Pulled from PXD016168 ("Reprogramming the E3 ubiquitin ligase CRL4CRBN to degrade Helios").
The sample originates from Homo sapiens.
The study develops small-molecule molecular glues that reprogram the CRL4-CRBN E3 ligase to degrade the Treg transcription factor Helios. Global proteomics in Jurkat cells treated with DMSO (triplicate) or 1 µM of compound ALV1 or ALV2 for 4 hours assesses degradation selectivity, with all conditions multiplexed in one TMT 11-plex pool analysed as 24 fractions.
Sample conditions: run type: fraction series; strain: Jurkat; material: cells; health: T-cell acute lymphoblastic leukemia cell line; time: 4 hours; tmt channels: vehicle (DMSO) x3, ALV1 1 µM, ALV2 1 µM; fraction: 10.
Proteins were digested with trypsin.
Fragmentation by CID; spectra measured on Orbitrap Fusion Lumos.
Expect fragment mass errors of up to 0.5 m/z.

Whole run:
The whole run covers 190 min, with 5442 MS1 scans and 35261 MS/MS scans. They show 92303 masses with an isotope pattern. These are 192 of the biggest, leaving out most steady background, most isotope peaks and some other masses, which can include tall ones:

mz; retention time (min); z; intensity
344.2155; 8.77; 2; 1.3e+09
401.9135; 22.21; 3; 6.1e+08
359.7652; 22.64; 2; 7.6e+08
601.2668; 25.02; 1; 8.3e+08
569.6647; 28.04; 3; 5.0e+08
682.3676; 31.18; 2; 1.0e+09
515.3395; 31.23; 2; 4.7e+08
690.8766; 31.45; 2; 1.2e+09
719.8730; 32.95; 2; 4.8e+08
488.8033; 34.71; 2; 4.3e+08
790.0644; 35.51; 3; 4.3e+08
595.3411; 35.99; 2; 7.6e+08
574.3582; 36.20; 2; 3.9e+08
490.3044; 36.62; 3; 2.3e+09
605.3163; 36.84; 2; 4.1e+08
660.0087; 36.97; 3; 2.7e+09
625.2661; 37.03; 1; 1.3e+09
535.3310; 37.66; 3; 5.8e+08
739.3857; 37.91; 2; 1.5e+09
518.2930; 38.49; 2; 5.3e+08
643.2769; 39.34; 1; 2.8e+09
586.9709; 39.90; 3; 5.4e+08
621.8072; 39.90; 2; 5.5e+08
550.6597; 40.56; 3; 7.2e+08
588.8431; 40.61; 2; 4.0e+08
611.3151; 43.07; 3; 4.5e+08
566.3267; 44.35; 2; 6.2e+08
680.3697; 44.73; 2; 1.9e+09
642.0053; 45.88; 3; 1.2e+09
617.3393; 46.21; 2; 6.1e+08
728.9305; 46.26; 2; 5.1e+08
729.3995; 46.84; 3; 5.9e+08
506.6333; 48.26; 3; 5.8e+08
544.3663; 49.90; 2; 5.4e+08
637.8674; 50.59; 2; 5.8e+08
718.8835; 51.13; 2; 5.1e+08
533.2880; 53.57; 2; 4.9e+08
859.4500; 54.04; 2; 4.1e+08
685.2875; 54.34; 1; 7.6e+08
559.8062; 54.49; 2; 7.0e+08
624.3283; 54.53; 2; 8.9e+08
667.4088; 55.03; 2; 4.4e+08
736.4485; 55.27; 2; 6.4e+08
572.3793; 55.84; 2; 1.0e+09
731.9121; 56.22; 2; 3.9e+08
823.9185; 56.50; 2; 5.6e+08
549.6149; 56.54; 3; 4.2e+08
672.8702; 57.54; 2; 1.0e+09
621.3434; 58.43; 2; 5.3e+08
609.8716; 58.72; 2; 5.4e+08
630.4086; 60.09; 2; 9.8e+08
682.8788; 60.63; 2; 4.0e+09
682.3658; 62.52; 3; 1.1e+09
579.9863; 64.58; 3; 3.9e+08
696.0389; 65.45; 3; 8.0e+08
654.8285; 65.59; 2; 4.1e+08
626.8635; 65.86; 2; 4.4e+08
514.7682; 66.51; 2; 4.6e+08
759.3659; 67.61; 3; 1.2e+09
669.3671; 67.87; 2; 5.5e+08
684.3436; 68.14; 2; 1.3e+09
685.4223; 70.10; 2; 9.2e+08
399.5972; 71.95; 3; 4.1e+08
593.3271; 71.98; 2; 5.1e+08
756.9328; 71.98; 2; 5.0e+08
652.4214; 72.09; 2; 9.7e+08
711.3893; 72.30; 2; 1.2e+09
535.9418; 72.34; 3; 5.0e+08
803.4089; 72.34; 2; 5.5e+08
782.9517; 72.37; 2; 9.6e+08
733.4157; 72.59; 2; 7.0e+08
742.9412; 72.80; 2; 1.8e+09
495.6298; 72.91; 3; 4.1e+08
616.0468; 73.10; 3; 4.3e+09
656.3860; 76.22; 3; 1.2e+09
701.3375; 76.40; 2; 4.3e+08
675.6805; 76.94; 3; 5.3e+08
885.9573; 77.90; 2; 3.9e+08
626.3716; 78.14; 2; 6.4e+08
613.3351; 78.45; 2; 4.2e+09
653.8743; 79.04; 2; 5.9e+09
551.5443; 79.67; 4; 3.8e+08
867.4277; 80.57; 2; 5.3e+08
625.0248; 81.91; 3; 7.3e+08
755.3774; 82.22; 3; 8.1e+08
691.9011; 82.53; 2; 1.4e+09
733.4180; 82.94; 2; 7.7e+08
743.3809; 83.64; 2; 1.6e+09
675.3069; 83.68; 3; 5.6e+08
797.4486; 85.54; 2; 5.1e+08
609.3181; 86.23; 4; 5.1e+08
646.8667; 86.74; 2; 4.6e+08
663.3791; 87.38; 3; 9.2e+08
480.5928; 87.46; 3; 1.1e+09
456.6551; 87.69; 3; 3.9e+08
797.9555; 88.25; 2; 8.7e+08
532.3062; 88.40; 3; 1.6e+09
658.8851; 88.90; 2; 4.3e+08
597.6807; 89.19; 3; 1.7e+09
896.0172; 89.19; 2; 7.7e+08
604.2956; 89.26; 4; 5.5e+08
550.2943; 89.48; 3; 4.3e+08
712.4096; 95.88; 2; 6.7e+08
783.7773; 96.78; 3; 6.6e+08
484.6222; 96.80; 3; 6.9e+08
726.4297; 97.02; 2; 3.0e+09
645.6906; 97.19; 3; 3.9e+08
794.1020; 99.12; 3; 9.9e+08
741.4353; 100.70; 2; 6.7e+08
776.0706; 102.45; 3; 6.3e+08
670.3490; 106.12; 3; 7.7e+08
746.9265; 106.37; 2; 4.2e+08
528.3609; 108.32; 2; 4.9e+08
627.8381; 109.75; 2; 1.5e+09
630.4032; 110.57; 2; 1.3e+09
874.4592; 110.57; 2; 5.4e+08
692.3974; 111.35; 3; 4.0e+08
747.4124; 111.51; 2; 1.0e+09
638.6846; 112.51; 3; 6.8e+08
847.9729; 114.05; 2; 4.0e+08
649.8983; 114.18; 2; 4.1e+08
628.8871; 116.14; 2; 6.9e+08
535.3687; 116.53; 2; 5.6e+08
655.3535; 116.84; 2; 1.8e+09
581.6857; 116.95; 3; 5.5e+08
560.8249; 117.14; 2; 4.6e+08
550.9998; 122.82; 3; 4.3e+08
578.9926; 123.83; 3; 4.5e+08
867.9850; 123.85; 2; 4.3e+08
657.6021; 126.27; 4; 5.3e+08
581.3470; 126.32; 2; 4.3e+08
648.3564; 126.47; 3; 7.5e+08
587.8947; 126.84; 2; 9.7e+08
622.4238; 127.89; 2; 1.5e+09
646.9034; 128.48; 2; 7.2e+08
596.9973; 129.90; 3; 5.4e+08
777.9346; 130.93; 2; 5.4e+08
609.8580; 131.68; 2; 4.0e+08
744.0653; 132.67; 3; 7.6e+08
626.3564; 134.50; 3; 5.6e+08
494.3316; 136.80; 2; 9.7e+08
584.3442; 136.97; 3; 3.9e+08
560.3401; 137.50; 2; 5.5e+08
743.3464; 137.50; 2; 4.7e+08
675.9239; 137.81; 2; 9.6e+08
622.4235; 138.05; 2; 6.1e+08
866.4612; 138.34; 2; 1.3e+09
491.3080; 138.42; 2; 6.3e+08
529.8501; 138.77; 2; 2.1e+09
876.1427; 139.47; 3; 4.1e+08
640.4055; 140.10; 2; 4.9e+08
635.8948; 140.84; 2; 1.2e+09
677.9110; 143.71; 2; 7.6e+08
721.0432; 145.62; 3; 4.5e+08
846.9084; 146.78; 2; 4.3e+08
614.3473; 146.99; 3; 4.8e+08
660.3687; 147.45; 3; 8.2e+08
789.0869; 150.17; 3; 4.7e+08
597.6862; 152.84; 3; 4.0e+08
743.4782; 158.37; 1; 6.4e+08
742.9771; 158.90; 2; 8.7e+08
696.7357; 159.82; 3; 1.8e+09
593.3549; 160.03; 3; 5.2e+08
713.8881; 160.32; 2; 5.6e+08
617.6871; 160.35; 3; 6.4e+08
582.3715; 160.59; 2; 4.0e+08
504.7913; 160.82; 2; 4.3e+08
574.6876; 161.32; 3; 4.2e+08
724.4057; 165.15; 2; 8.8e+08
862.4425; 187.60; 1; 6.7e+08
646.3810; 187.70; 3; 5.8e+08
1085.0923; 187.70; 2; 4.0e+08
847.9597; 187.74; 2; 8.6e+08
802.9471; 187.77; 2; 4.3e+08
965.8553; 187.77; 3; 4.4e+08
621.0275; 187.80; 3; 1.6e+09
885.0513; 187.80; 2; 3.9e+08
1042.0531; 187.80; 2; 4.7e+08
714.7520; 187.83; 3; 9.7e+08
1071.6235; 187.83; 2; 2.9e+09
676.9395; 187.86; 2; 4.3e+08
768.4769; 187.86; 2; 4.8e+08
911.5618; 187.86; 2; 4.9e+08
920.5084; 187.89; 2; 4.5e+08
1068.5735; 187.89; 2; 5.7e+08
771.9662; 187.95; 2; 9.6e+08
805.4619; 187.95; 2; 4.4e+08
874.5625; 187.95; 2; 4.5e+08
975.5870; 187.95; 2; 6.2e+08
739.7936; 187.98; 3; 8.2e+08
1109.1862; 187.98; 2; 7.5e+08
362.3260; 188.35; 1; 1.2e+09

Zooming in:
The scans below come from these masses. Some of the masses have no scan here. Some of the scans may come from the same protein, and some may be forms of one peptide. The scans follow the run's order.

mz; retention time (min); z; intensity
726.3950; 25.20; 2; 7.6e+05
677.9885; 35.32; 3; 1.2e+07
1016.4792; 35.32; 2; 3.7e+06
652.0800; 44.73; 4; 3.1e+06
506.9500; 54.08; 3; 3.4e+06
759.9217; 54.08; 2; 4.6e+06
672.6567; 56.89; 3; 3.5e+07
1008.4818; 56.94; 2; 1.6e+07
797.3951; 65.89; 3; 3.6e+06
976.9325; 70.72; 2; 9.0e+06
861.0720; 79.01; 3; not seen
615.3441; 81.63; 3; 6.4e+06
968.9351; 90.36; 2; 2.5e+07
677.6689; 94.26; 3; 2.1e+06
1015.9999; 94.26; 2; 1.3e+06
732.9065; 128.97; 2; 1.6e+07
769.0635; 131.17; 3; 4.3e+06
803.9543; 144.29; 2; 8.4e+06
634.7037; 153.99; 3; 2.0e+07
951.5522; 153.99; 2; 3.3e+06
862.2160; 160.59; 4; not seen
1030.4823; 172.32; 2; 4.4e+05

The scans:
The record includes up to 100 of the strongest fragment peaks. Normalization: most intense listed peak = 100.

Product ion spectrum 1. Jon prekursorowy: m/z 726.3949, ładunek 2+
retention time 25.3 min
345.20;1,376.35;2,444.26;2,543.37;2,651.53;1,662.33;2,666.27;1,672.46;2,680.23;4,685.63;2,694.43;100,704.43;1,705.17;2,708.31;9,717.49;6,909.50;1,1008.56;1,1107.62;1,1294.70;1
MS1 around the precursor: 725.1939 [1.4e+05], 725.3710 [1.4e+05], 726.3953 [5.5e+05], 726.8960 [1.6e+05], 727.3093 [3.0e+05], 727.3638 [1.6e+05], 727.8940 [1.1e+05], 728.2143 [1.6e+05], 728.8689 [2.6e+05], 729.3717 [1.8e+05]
Peptide call: (tmt)-DVVEQM(ox)EK(tmt)
Confidence: 0.90
Other contenders: none
Annotation:
| m/z | ion |
|---|---|
| 717.49 | parent-H2O^2+ |
| 672.46 | b4 |
| 543.37 | b3 |
| 376.35 | y1 |
| 444.26 | b2 |
| 345.20 | b1 |

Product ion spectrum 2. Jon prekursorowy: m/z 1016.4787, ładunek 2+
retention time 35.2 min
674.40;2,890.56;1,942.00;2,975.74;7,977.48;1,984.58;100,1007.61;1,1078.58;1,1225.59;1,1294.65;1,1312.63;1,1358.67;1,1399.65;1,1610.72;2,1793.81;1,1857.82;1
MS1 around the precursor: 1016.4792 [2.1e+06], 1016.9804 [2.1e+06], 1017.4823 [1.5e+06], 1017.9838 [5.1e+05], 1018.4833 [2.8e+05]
Peptide call: (tmt)-QM(ox)QSSFTSSEQELER
Confidence: 0.90
Other contenders: none
Annotation:
| m/z | ion |
|---|---|
| 674.40 | y5 |
| 1358.67 | b10 |
| 1857.82 | b14 |
| 1294.65 | y11-H2O |

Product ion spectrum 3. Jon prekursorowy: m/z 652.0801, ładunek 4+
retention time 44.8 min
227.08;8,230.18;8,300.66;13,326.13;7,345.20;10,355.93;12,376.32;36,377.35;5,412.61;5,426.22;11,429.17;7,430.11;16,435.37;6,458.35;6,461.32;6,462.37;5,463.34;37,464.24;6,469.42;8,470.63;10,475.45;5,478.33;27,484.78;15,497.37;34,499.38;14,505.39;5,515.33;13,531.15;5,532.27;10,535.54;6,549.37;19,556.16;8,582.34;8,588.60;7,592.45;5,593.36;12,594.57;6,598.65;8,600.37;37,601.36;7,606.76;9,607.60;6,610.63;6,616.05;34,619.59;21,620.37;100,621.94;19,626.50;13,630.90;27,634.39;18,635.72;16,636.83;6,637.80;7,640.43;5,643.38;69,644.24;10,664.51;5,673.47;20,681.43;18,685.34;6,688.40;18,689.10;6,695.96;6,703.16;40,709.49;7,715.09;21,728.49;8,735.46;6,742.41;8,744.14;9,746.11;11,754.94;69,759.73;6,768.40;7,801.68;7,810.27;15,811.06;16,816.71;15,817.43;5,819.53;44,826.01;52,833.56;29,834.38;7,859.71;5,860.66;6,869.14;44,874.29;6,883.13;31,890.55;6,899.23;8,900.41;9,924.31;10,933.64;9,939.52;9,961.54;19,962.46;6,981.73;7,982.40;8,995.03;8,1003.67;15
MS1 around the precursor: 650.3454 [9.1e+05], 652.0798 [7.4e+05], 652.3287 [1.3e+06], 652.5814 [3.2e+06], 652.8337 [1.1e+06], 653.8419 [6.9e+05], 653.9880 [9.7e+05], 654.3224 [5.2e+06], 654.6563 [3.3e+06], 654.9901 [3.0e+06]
Peptide call: DIGK(tmt)PEVEYDC(cam)DNLQHSK(tmt)
Confidence: 0.99
Other contenders: none
Annotation:
| m/z | ion |
|---|---|
| 754.94 | y10^2+ |
| 643.38 | b4 |
| 826.01 | b12^2+ |
| 869.14 | y12^2+ |
| 819.53 | y11^2+ |
| 600.37 | y3 |
| 463.34 | y2 |
| 376.32 | y1 |
| 616.05 | y8^2+ |
| 883.13 | b13^2+ |
| 478.33 | y6^2+ |
| 630.90 | b9^2+ |
| 673.47 | y9^2+ |
| 549.37 | b8^2+ |
| 688.40 | b10^2+ |
| 484.78 | b7^2+ |
| 1003.67 | b15^2+ |
| 300.66 | y3^2+ |
| 644.24 | b4 isotope |
| 939.52 | b14^2+ |
| 933.64 | y13^2+ |
| 728.49 | y4 |
| 582.34 | y3-H2O |
| 601.36 | y3 isotope |
| 464.24 | y2 isotope |
| 377.35 | y1 isotope |

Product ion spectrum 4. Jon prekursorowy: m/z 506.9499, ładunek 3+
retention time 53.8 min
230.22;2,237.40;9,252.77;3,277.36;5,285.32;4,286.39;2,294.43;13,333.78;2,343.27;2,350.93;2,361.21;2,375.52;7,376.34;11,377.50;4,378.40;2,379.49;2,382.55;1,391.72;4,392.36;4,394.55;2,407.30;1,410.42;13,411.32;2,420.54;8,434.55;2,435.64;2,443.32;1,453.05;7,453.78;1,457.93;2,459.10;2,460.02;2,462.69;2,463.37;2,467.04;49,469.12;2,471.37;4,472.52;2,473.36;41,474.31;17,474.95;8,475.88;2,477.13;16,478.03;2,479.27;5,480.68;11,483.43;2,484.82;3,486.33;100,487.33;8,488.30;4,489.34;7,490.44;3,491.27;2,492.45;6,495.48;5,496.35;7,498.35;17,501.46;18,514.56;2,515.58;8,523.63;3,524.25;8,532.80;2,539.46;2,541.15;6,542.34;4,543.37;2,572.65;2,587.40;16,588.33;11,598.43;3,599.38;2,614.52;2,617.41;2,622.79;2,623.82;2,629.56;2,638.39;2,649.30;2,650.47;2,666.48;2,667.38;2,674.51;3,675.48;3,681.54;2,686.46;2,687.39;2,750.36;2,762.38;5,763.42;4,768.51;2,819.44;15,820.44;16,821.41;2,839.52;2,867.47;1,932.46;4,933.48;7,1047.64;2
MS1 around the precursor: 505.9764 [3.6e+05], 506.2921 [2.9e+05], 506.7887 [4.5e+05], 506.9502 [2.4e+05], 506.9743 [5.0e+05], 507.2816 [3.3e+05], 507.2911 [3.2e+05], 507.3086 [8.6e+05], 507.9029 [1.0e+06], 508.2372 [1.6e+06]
Peptide call: (tmt)-GDSC(cam)LGINPK(tmt)
Confidence: 0.99
Other contenders: none
Annotation:
| m/z | ion |
|---|---|
| 467.04 | b7^2+ |
| 473.36 | y2 |
| 474.31 | y2 isotope |
| 587.40 | y3 |
| 819.44 | b6 |
| 294.43 | y3^2+ |
| 410.42 | b6^2+ |
| 376.34 | y1 |
| 237.40 | y2^2+ |
| 489.34 | b3 |
| 762.38 | b5 |
| 377.50 | y1 isotope |
| 471.37 | b3-H2O |
| 932.46 | b7 |
| 379.49 | y5^2+ |
| 649.30 | b4 |
| 472.52 | b3-H2O isotope |

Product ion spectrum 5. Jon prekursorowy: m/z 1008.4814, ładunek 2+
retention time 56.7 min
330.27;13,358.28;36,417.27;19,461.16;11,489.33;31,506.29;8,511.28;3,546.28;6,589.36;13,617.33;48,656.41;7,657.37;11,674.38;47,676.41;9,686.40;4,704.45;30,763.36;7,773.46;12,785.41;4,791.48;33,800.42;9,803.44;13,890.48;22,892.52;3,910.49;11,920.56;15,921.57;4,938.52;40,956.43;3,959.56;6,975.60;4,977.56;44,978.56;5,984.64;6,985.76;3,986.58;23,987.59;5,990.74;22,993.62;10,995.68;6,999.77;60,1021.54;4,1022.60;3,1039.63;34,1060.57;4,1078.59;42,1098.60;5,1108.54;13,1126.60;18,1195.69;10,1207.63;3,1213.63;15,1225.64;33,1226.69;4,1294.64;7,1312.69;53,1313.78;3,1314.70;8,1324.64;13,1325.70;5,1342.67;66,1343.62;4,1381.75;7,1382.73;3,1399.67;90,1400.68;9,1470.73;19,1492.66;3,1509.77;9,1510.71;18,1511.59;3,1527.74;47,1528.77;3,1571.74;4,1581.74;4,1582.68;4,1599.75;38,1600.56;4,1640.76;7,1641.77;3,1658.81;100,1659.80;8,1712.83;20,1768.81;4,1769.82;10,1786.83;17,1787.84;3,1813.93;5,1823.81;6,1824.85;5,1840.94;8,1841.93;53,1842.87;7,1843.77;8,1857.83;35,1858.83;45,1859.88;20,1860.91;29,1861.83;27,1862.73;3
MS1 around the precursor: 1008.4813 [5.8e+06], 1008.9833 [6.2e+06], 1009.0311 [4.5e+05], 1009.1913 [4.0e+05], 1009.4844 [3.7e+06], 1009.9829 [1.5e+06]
Relative to scan 2, the neutral mass is about 15.99 Da lighter. Recurring here: that scan's y5. Shifted by that mass: scan 2's b10 to 1342.67, b14 to 1841.93.
Peptide call: (tmt)-QMQSSFTSSEQELER
Confidence: 0.99
Other contenders: none
Annotation:
| m/z | ion |
|---|---|
| 1658.81 | y14 |
| 1399.67 | y12 |
| 1342.67 | b10 |
| 999.77 | parent-H2O^2+ |
| 1841.93 | b14 |
| 1312.69 | y11 |
| 617.33 | b3 |
| 1527.74 | y13 |
| 674.38 | y5 |
| 977.56 | y8 |
| 1078.59 | y9 |
| 938.52 | b6 |
| 1599.75 | b12 |
| 358.28 | b1 |
| 1039.63 | b7 |
| 1225.64 | y10 |
| 791.48 | b5 |
| 489.33 | b2 |
| 704.45 | b4 |
| 890.48 | y7 |
| 1712.83 | b13 |
| 1470.73 | b11 |
| 417.27 | y3 |
| 1510.71 | y13-NH3 |
| 1126.60 | b8 |
| 920.56 | b6-H2O |
| 1213.63 | b9 |
| 1108.54 | b8-H2O |
| 589.36 | a3 |
| 330.27 | a1 |
| 1324.64 | b10-H2O |
| 803.44 | y6 |
| 773.46 | b5-H2O |
| 910.49 | a6 |
| 1195.69 | b9-H2O |
| 1509.77 | y13-H2O |
| 1400.68 | y12 isotope |
| 676.41 | a4 |
| 1659.80 | y14 isotope |
| 1314.70 | a10 |
| 1381.75 | y12-H2O |
| 1640.76 | y14-H2O |
| 1294.64 | y11-H2O |
| 656.41 | y5-H2O |
| 1842.87 | b14 isotope |
| 546.28 | y4 |
| 1823.81 | b14-H2O |
| 959.56 | y8-H2O |
| 978.56 | y8 isotope |
| 1813.93 | a14 |
| 1098.60 | a8 |
| 1060.57 | y9-H2O |
| 1021.54 | b7-H2O |
| 1581.74 | b12-H2O |
| 1600.56 | b12 isotope |
| 686.40 | b4-H2O |
| 1571.74 | a12 |
| 785.41 | y6-H2O |
| 1343.62 | b10 isotope |
| 1226.69 | y10 isotope |
| 1528.77 | y13 isotope |
| 1511.59 | y13-NH3 isotope |
| 1207.63 | y10-H2O |
| 1313.78 | y11 isotope |

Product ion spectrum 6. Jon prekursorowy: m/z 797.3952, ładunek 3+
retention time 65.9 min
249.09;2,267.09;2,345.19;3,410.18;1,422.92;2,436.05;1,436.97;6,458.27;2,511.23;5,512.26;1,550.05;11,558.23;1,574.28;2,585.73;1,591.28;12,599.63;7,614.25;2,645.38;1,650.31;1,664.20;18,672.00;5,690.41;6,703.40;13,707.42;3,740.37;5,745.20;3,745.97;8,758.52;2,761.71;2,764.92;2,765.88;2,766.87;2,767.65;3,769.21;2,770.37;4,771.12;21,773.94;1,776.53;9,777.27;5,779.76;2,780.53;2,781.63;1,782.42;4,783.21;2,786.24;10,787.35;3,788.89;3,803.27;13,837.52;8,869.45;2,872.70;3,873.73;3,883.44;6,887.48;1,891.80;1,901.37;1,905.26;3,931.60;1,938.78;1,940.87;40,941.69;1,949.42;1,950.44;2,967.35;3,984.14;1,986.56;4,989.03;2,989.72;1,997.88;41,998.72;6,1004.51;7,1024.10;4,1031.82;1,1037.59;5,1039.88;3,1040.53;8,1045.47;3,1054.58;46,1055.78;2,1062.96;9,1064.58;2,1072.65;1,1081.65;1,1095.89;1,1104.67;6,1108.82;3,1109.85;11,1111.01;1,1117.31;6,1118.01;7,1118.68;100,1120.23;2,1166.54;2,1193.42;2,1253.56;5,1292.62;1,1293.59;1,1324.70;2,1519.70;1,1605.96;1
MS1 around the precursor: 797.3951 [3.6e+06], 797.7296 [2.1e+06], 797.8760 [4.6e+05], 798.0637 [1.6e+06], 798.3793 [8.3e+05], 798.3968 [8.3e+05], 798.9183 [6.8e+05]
Peptide call: (tmt)-DIGK(tmt)PEVEYDC(cam)DNLQH
Confidence: 0.99
Other contenders: none
Annotation:
| m/z | ion |
|---|---|
| 997.88 | b13^2+ |
| 940.87 | b12^2+ |
| 664.20 | b8^2+ |
| 803.27 | b10^2+ |
| 550.05 | b6^2+ |
| 786.24 | y6 |
| 1118.01 | b15^2+ |
| 436.97 | b4^2+ |
| 511.23 | y4 |
| 787.35 | y6 isotope |
| 345.19 | b1 |
| 872.70 | b4 |
| 1064.58 | y8 |
| 769.21 | y6-NH3 |
| 512.26 | y4 isotope |

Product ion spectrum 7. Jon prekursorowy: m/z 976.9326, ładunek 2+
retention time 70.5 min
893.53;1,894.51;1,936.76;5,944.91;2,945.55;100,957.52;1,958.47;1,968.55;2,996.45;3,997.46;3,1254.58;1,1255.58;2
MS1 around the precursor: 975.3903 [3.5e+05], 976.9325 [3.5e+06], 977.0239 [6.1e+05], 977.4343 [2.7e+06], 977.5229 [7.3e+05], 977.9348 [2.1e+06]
Peptide call: (tmt)-FC(cam)NTEDEETM(ox)YLR
Confidence: 0.60
Other contenders: none
Annotation:
| m/z | ion |
|---|---|
| 996.45 | b6 |

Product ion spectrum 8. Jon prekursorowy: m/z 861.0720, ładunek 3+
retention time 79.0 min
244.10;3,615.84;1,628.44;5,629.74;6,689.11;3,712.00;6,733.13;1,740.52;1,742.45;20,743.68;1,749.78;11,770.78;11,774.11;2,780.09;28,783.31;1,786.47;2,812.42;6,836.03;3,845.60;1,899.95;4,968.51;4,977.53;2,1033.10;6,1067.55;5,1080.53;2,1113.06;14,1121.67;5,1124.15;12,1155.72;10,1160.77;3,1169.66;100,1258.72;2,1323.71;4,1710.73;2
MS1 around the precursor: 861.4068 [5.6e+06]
Peptide call: (tmt)-AIVDC(cam)GFEHPSEVQHEC(cam)IPQ
Confidence: 0.99
Other contenders: none
Annotation:
| m/z | ion |
|---|---|
| 1169.66 | b18^2+ |
| 780.09 | b18^3+ |
| 742.45 | b17^3+ |
| 1113.06 | b17^2+ |
| 1033.10 | b16^2+ |
| 628.44 | b4 |
| 1121.67 | b8 |
| 1323.71 | y11 |
| 899.95 | b14^2+ |
| 689.11 | b16^3+ |
| 836.03 | b13^2+ |
| 244.10 | y2 |
| 1160.77 | b18-H2O^2+ |
| 1258.72 | b9 |
| 845.60 | b6 |

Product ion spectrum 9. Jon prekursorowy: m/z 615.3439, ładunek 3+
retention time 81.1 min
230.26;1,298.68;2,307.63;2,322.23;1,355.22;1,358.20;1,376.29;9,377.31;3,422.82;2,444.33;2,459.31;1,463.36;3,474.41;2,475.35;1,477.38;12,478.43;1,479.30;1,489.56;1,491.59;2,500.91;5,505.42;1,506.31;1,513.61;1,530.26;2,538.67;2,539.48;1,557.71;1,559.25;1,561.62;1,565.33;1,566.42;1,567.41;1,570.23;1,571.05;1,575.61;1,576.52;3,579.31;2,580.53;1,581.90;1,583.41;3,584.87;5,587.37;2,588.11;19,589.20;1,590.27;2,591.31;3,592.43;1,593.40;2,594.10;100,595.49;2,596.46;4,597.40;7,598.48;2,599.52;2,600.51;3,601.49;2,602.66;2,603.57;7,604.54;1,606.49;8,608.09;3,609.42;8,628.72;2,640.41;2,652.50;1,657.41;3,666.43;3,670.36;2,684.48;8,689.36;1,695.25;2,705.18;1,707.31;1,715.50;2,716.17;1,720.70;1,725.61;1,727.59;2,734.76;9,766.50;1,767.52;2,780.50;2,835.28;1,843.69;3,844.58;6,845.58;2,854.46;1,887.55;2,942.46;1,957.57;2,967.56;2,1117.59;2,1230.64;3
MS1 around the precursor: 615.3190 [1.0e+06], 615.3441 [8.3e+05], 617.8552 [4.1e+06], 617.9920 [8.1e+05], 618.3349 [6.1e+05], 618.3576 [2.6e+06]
Peptide call: (tmt)-M(ox)PLQELC(cam)LHTK(tmt)
Confidence: 0.99
Other contenders: none
Annotation:
| m/z | ion |
|---|---|
| 477.38 | y2 |
| 376.29 | y1 |
| 734.76 | y10^2+ or b10^2+ |
| 684.48 | b9^2+ |
| 597.40 | y3-NH3 |
| 844.58 | b5 |
| 500.91 | y6^2+ |
| 596.46 | y3-H2O |
| 1230.64 | b8 |
| 444.33 | y5^2+ |
| 727.59 | y4 |
| 598.48 | y3-NH3 isotope |
| 887.55 | y5 |
| 474.41 | b2 |
| 957.57 | b6 |
| 845.58 | b5 isotope |
| 478.43 | y2 isotope |

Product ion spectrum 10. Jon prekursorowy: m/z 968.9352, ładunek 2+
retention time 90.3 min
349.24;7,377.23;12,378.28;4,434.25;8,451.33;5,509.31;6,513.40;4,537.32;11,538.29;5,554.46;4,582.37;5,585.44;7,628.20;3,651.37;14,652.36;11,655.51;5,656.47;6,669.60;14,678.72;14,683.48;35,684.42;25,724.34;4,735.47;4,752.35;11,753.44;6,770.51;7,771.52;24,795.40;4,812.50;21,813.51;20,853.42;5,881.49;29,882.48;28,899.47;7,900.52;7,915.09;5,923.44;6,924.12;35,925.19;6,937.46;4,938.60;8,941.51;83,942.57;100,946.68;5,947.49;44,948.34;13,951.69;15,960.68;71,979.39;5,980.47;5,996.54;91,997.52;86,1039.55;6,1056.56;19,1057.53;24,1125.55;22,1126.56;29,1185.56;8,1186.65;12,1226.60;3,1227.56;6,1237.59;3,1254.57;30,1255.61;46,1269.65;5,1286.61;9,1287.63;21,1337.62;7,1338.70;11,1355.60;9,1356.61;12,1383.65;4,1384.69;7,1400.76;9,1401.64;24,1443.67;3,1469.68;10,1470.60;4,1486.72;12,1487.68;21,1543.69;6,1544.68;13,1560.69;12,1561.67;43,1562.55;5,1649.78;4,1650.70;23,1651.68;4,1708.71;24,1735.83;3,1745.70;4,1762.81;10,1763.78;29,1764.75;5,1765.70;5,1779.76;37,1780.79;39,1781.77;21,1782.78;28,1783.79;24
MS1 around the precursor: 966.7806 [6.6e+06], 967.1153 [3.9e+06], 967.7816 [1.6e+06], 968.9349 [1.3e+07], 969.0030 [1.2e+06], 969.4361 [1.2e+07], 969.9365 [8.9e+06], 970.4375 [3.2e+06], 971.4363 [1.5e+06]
Peptide call: (tmt)-FC(cam)NTEDEETMYLR
Confidence: 0.99
Other contenders: none
Annotation:
| m/z | ion |
|---|---|
| 996.54 | b6 |
| 941.51 | y7 |
| 683.48 | y5 |
| 1254.57 | b8 |
| 881.49 | b5 |
| 1125.55 | b7 |
| 812.50 | y6 |
| 1056.56 | y8 |
| 651.37 | b3 |
| 1560.69 | y12 |
| 1486.72 | b10 |
| 377.23 | b1 |
| 537.32 | b2 |
| 752.35 | b4 |
| 1338.70 | b9-NH3 |
| 1762.81 | b12 |
| 1469.68 | b10-NH3 |
| 1355.60 | b9 |
| 1286.61 | y10 |
| 1400.76 | y11 |
| 1185.56 | y9 |
| 434.25 | y3-NH3 |
| 1337.62 | b9-H2O |
| 349.24 | a1 |
| 753.44 | b4 isotope |
| 509.31 | a2 |
| 923.44 | y7-H2O |
| 1039.55 | y8-NH3 |
| 1543.69 | y12-NH3 |
| 853.42 | a5 |
| 1269.65 | y10-NH3 |
| 979.39 | b6-NH3 |
| 538.29 | b2 isotope |
| 582.37 | y4 |
| 451.33 | y3 |
| 1470.60 | b10-NH3 isotope |
| 1383.65 | y11-NH3 |
| 1649.78 | b11 |
| 795.40 | y6-NH3 |
| 735.47 | b4-NH3 |
| 1745.70 | b12-NH3 |
| 1226.60 | a8 |
| 1237.59 | b8-NH3 |

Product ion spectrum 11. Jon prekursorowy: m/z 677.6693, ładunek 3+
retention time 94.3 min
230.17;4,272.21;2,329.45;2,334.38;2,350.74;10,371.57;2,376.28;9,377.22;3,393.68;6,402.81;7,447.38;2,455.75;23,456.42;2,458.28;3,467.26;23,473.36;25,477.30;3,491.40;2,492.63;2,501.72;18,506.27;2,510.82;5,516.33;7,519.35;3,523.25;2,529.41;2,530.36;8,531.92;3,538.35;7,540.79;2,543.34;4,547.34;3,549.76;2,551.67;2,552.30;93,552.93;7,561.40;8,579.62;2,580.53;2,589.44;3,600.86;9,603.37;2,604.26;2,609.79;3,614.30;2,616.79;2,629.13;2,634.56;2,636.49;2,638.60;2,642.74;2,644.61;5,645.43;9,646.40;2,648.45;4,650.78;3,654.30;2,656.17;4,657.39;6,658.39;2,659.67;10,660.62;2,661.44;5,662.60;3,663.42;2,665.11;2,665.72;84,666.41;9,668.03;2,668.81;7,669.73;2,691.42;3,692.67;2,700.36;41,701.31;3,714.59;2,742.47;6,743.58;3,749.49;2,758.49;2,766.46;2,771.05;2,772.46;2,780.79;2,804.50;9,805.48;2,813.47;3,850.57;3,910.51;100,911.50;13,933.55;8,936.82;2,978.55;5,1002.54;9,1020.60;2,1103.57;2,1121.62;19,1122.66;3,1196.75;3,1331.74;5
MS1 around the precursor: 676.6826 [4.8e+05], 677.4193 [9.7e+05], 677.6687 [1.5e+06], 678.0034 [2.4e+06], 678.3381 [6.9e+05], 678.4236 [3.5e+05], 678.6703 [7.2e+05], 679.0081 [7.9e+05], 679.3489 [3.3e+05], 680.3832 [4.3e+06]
Peptide call: (tmt)-GMADSLESTPLPSPEDR
Confidence: 0.99
Other contenders: none
Annotation:
| m/z | ion |
|---|---|
| 910.51 | y8 |
| 552.30 | b9-H2O^2+ |
| 700.36 | y6 |
| 455.75 | y8^2+ |
| 467.26 | b7^2+ |
| 1121.62 | b9 |
| 501.72 | b8-H2O^2+ |
| 911.50 | y8 isotope |
| 350.74 | y6^2+ |
| 666.41 | b11^2+ |
| 1002.54 | b8-H2O |
| 600.86 | b10-H2O^2+ |
| 804.50 | b6 |
| 933.55 | b7 |
| 561.40 | b9^2+ |
| 516.33 | y4 |
| 657.39 | b11-H2O^2+ |
| 1331.74 | b11 |
| 510.82 | b8^2+ |
| 813.47 | y7 |
| 701.31 | y6 isotope |
| 1122.66 | b9 isotope |
| 691.42 | b5 |
| 758.49 | b13^2+ |
| 549.76 | y10^2+ |
| 1020.60 | b8 |
| 749.49 | b13-H2O^2+ |
| 1103.57 | b9-H2O |
| 506.27 | y9^2+ |
| 614.30 | y11^2+ |
| 805.48 | b6 isotope |

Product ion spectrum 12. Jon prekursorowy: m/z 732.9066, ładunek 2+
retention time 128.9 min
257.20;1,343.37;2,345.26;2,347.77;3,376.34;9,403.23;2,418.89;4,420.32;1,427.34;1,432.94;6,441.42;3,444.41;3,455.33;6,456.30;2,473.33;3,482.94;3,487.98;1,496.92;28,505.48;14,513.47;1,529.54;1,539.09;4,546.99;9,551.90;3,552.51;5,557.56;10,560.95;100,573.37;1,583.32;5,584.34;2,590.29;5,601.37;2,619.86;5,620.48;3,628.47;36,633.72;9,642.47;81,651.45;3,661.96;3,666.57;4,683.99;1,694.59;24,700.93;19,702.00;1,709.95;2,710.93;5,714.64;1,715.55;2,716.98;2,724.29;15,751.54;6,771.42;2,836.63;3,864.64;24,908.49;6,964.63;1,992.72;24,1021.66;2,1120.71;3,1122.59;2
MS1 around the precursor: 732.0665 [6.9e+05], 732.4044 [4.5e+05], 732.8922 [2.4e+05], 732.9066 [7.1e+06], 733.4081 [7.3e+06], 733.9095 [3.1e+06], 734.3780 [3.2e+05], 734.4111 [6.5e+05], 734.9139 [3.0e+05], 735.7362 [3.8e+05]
Peptide call: (tmt)-LTLHGLQQYY
Confidence: 0.99
Other contenders: none
Annotation:
| m/z | ion |
|---|---|
| 560.95 | b8^2+ |
| 642.47 | b9^2+ |
| 496.92 | b7^2+ |
| 992.72 | b7 |
| 694.59 | b4 |
| 864.64 | b6 |
| 724.29 | parent-H2O^2+ |
| 557.56 | b3 |
| 376.34 | b5^2+ |
| 908.49 | y7 |
| 751.54 | b5 |
| 455.33 | y3-H2O |
| 583.32 | y4-H2O |
| 666.57 | a4 |
| 1120.71 | b8 |
| 444.41 | b2 |
| 836.63 | a6 |
| 473.33 | y3 |
| 345.26 | y2 |
| 601.37 | y4 |
| 343.37 | b1 |

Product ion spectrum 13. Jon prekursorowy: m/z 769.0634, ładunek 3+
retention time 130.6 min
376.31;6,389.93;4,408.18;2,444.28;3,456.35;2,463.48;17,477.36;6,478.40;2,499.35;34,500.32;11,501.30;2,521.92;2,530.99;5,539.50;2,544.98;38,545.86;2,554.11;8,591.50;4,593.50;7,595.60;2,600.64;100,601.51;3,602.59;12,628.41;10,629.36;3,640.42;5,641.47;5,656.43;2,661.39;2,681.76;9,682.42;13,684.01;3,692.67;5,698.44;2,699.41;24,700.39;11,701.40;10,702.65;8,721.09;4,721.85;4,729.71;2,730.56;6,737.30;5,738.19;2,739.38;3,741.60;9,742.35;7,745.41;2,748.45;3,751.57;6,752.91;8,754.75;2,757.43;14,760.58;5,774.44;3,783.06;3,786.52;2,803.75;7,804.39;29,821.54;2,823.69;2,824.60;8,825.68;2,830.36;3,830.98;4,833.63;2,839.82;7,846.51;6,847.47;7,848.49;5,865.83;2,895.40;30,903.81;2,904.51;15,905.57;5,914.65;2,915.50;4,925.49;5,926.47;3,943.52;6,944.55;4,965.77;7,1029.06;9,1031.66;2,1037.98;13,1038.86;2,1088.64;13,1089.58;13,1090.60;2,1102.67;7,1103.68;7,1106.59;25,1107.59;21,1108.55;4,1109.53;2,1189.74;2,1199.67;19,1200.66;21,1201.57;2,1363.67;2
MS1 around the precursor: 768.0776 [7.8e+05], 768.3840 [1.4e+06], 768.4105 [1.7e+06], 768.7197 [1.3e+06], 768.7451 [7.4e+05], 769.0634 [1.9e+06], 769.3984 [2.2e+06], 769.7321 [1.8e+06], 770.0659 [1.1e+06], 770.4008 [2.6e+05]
Peptide call: (tmt)-DVGPTPM(ox)YPPTYLEPGIGR
Confidence: 0.99
Other contenders: none
Annotation:
| m/z | ion |
|---|---|
| 600.64 | y11^2+ |
| 499.35 | y5 |
| 895.40 | b14-H2O^2+ |
| 804.39 | y14^2+ |
| 1106.59 | b8 |
| 699.41 | b5 |
| 1107.59 | b8 isotope |
| 1199.67 | y11 |
| 904.51 | y8 |
| 1089.58 | b8-NH3 |
| 1037.98 | b17^2+ |
| 1088.64 | b8-H2O |
| 602.59 | b9^2+ |
| 700.39 | b5 isotope |
| 500.32 | y5 isotope |
| 628.41 | y6 |
| 741.60 | y7 |
| 681.76 | y12^2+ |
| 1102.67 | y10 |
| 943.52 | b7 |
| 905.57 | y8 isotope |
| 925.49 | b7-H2O |
| 944.55 | b7 isotope |
| 629.36 | y6 isotope |
| 444.28 | b2 |
| 926.47 | b7-H2O isotope |
| 1090.60 | b8-NH3 isotope |

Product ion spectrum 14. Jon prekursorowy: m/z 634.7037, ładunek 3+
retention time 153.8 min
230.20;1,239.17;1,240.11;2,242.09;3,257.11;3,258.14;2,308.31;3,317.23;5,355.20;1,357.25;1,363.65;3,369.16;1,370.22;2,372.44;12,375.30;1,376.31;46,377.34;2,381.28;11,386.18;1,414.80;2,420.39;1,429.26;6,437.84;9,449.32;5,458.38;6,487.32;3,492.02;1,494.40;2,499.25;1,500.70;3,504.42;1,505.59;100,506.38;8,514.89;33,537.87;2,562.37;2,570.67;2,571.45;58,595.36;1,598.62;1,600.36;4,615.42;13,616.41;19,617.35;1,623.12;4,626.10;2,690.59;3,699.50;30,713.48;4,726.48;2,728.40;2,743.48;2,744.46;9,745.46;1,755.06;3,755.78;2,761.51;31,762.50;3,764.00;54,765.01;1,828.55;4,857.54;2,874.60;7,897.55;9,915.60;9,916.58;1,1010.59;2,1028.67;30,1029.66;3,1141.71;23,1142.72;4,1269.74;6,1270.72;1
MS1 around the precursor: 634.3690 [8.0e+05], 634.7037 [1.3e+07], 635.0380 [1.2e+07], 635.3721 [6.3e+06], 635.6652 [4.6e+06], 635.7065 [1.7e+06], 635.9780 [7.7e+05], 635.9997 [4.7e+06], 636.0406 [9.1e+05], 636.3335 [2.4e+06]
Peptide call: (tmt)-ELQIDSLLQQEK(tmt)
Confidence: 0.99
Other contenders: none
Annotation:
| m/z | ion |
|---|---|
| 505.59 | y2 |
| 571.45 | b8^2+ |
| 764.00 | b11^2+ |
| 376.31 | y1 |
| 514.89 | b7^2+ |
| 761.51 | y4 |
| 699.50 | b10^2+ |
| 1028.67 | b7 |
| 1141.71 | b8 |
| 616.41 | y3-NH3 |
| 615.42 | y3-H2O |
| 372.44 | y4-H2O^2+ |
| 381.28 | y4^2+ |
| 915.60 | b6 |
| 897.55 | b6-H2O |
| 437.84 | y5^2+ |
| 744.46 | y4-NH3 |
| 874.60 | y5 |
| 458.38 | b6^2+ |
| 1269.74 | b9 |
| 449.32 | b6-H2O^2+ |
| 317.23 | y3^2+ |
| 828.55 | b5 |
| 713.48 | b4 |
| 600.36 | b3 |
| 1142.72 | b8 isotope |
| 1029.66 | b7 isotope |
| 487.32 | y2-H2O |
| 755.06 | b11-H2O^2+ |
| 762.50 | y4 isotope |
| 690.59 | b10-H2O^2+ |
| 494.40 | y6^2+ |
| 1010.59 | b7-H2O |
| 743.48 | y4-H2O |
| 857.54 | y5-NH3 |
| 377.34 | y1 isotope |
| 617.35 | y3-NH3 isotope |
| 916.58 | b6 isotope |
| 1270.72 | b9 isotope |
| 745.46 | y4-NH3 isotope |

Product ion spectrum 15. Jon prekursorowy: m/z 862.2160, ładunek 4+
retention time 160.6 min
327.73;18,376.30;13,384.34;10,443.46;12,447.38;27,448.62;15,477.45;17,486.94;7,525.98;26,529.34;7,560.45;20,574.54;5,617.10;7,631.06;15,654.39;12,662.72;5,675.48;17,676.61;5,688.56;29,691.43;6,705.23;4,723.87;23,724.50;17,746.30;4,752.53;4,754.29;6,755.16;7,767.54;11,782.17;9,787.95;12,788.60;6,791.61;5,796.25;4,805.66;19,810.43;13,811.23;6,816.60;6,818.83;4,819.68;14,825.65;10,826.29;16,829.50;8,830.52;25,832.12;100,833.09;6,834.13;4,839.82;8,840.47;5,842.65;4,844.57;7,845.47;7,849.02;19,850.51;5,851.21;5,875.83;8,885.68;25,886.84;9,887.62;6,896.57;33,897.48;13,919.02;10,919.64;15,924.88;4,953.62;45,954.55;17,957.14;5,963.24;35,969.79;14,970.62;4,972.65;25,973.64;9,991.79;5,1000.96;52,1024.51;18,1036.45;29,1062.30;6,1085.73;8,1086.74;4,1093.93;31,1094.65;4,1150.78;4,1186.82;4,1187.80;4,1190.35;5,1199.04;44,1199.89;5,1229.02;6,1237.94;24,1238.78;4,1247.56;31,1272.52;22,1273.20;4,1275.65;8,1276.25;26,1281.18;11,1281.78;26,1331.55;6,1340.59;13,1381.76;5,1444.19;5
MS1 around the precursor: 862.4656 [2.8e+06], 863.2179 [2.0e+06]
Peptide call: (tmt)-ATHDLEGPPLDAYSIQGQHTISPLDLAK(tmt)
Confidence: 0.99
Other contenders: none
Annotation:
| m/z | ion |
|---|---|
| 832.12 | y21^3+ |
| 1000.96 | y16^2+ or b26^3+ |
| 953.62 | b7 |
| 1199.04 | y20^2+ |
| 963.24 | b25^3+ |
| 896.57 | b6 |
| 1247.56 | y21^2+ |
| 1093.93 | y18^2+ |
| 688.56 | b11^2+ |
| 1036.45 | y17^2+ |
| 447.38 | y2 |
| 525.98 | b8^2+ |
| 972.65 | y7 |
| 885.68 | y6 |
| 1237.94 | b21^2+ |
| 560.45 | y3 |
| 805.66 | b13^2+ |
| 849.02 | b14^2+ |
| 1024.51 | b27^3+ |
| 327.73 | b4^2+ |
| 675.48 | y4 |
| 477.45 | b7^2+ |
| 954.55 | b7 isotope |
| 631.06 | b10^2+ |
| 969.79 | b16^2+ |
| 1340.59 | y23^2+ |
| 897.48 | b6 isotope |
| 376.30 | y1 |
| 443.46 | y6^2+ |
| 787.95 | b20^3+ |
| 654.39 | b4 |
| 1281.18 | b22^2+ |
| 767.54 | b5 |
| 919.02 | y15^2+ |
| 384.34 | b2-H2O or b5^2+ |
| 886.84 | y6 isotope |
| 973.64 | y7 isotope |
| 1085.73 | y8 |
| 875.83 | y14^2+ |
| 486.94 | y7^2+ |
| 1062.30 | b18^2+ |
| 788.60 | y5 |
| 574.54 | b9^2+ |
| 676.61 | y4 isotope |
| 1086.74 | y8 isotope |
| 1186.82 | y9 |

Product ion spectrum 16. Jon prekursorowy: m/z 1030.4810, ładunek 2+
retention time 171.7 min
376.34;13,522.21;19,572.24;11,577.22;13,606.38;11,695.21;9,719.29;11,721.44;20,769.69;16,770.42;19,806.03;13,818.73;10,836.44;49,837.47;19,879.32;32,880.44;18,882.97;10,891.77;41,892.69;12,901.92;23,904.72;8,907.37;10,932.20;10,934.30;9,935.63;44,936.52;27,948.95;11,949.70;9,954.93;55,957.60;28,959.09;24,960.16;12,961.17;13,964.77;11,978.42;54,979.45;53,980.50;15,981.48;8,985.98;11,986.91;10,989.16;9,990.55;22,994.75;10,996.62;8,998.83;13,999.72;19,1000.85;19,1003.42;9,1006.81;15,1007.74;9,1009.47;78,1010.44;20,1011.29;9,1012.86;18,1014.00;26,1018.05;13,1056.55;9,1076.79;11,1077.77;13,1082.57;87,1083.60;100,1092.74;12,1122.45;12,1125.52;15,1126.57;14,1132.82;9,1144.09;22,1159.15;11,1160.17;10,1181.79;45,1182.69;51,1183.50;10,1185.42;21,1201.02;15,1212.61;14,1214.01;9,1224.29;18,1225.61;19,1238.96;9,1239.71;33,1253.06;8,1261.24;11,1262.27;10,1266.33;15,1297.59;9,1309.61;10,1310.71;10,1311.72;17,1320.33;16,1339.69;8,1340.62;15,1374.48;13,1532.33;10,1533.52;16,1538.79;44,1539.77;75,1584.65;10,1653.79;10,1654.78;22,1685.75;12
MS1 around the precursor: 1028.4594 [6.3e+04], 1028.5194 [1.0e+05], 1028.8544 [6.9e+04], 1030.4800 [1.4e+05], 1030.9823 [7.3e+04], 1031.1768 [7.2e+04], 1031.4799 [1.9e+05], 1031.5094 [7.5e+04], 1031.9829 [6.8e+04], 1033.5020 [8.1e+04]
Peptide call: FMQDPMEVFVDDETK(tmt)
Confidence: 0.99
Other contenders: none
Annotation:
| m/z | ion |
|---|---|
| 1082.57 | y7 |
| 978.42 | b8 |
| 836.44 | y5 |
| 1181.79 | y8 |
| 1538.79 | y11 |
| 935.63 | y6 |
| 891.77 | y13^2+ |
| 879.32 | b7 |
| 936.52 | y6 isotope |
| 721.44 | y4 |
| 837.47 | y5 isotope |
| 522.21 | b4 |
| 880.44 | b7 isotope |
| 1125.52 | b9 |
| 376.34 | y1 |
| 606.38 | y3 |
| 1310.71 | y9 |
| 1653.79 | y12 |
| 1339.69 | b11 |

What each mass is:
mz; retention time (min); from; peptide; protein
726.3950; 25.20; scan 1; (tmt)-DVVEQM(ox)EK(tmt); KTN1
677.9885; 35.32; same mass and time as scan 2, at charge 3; (tmt)-QM(ox)QSSFTSSEQELER; KTN1
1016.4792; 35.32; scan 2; (tmt)-QM(ox)QSSFTSSEQELER; KTN1
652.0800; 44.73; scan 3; DIGK(tmt)PEVEYDC(cam)DNLQHSK(tmt); TRIM33
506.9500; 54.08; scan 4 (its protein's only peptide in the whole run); (tmt)-GDSC(cam)LGINPK(tmt); NRDE2 (rests on one peptide)
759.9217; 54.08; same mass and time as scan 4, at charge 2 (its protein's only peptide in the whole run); (tmt)-GDSC(cam)LGINPK(tmt); NRDE2 (rests on one peptide)
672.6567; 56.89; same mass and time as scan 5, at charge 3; (tmt)-QMQSSFTSSEQELER; KTN1
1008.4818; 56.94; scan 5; (tmt)-QMQSSFTSSEQELER; KTN1
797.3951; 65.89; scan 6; (tmt)-DIGK(tmt)PEVEYDC(cam)DNLQH; TRIM33
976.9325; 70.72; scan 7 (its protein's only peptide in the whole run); (tmt)-FC(cam)NTEDEETM(ox)YLR (uncertain); STEEP1, if the peptide is right (rests on one peptide)
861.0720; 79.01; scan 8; (tmt)-AIVDC(cam)GFEHPSEVQHEC(cam)IPQ; DDX39A (or a close relative)
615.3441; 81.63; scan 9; (tmt)-M(ox)PLQELC(cam)LHTK(tmt); YTHDC2
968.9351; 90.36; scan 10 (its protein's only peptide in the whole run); (tmt)-FC(cam)NTEDEETMYLR; STEEP1 (rests on one peptide)
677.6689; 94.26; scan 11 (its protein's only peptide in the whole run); (tmt)-GMADSLESTPLPSPEDR; CCDC77 (rests on one peptide)
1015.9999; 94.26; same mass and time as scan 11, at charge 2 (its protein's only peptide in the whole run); (tmt)-GMADSLESTPLPSPEDR; CCDC77 (rests on one peptide)
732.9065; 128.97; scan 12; (tmt)-LTLHGLQQYY; DDX39A (or a close relative)
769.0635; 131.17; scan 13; (tmt)-DVGPTPM(ox)YPPTYLEPGIGR; LDB1
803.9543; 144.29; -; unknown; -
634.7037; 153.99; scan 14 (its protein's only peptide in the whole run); (tmt)-ELQIDSLLQQEK(tmt); HMMR (rests on one peptide)
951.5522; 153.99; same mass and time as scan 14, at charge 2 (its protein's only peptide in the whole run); (tmt)-ELQIDSLLQQEK(tmt); HMMR (rests on one peptide)
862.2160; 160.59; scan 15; (tmt)-ATHDLEGPPLDAYSIQGQHTISPLDLAK(tmt); PCBP1
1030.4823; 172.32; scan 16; FMQDPMEVFVDDETK(tmt); DDX39A

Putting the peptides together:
- Scans 1, 2 and 5: 2 peptides of Kinectin (KTN1, Q86UP2). These scans cover residues 728-735 and 1177-1191 of its 1357 residues.
- Scans 3 and 6: 2 peptides of E3 ubiquitin-protein ligase TRIM33 (TRIM33, Q9UPN9). These scans cover residues 933-950 of its 1127 residues.
- Scans 8, 12 and 16: 3 peptides of ATP-dependent RNA helicase DDX39A (DDX39A, O00148). These scans cover residues 58-77 and 241-265 of its 427 residues. 2 of the peptides could also come from a close relative.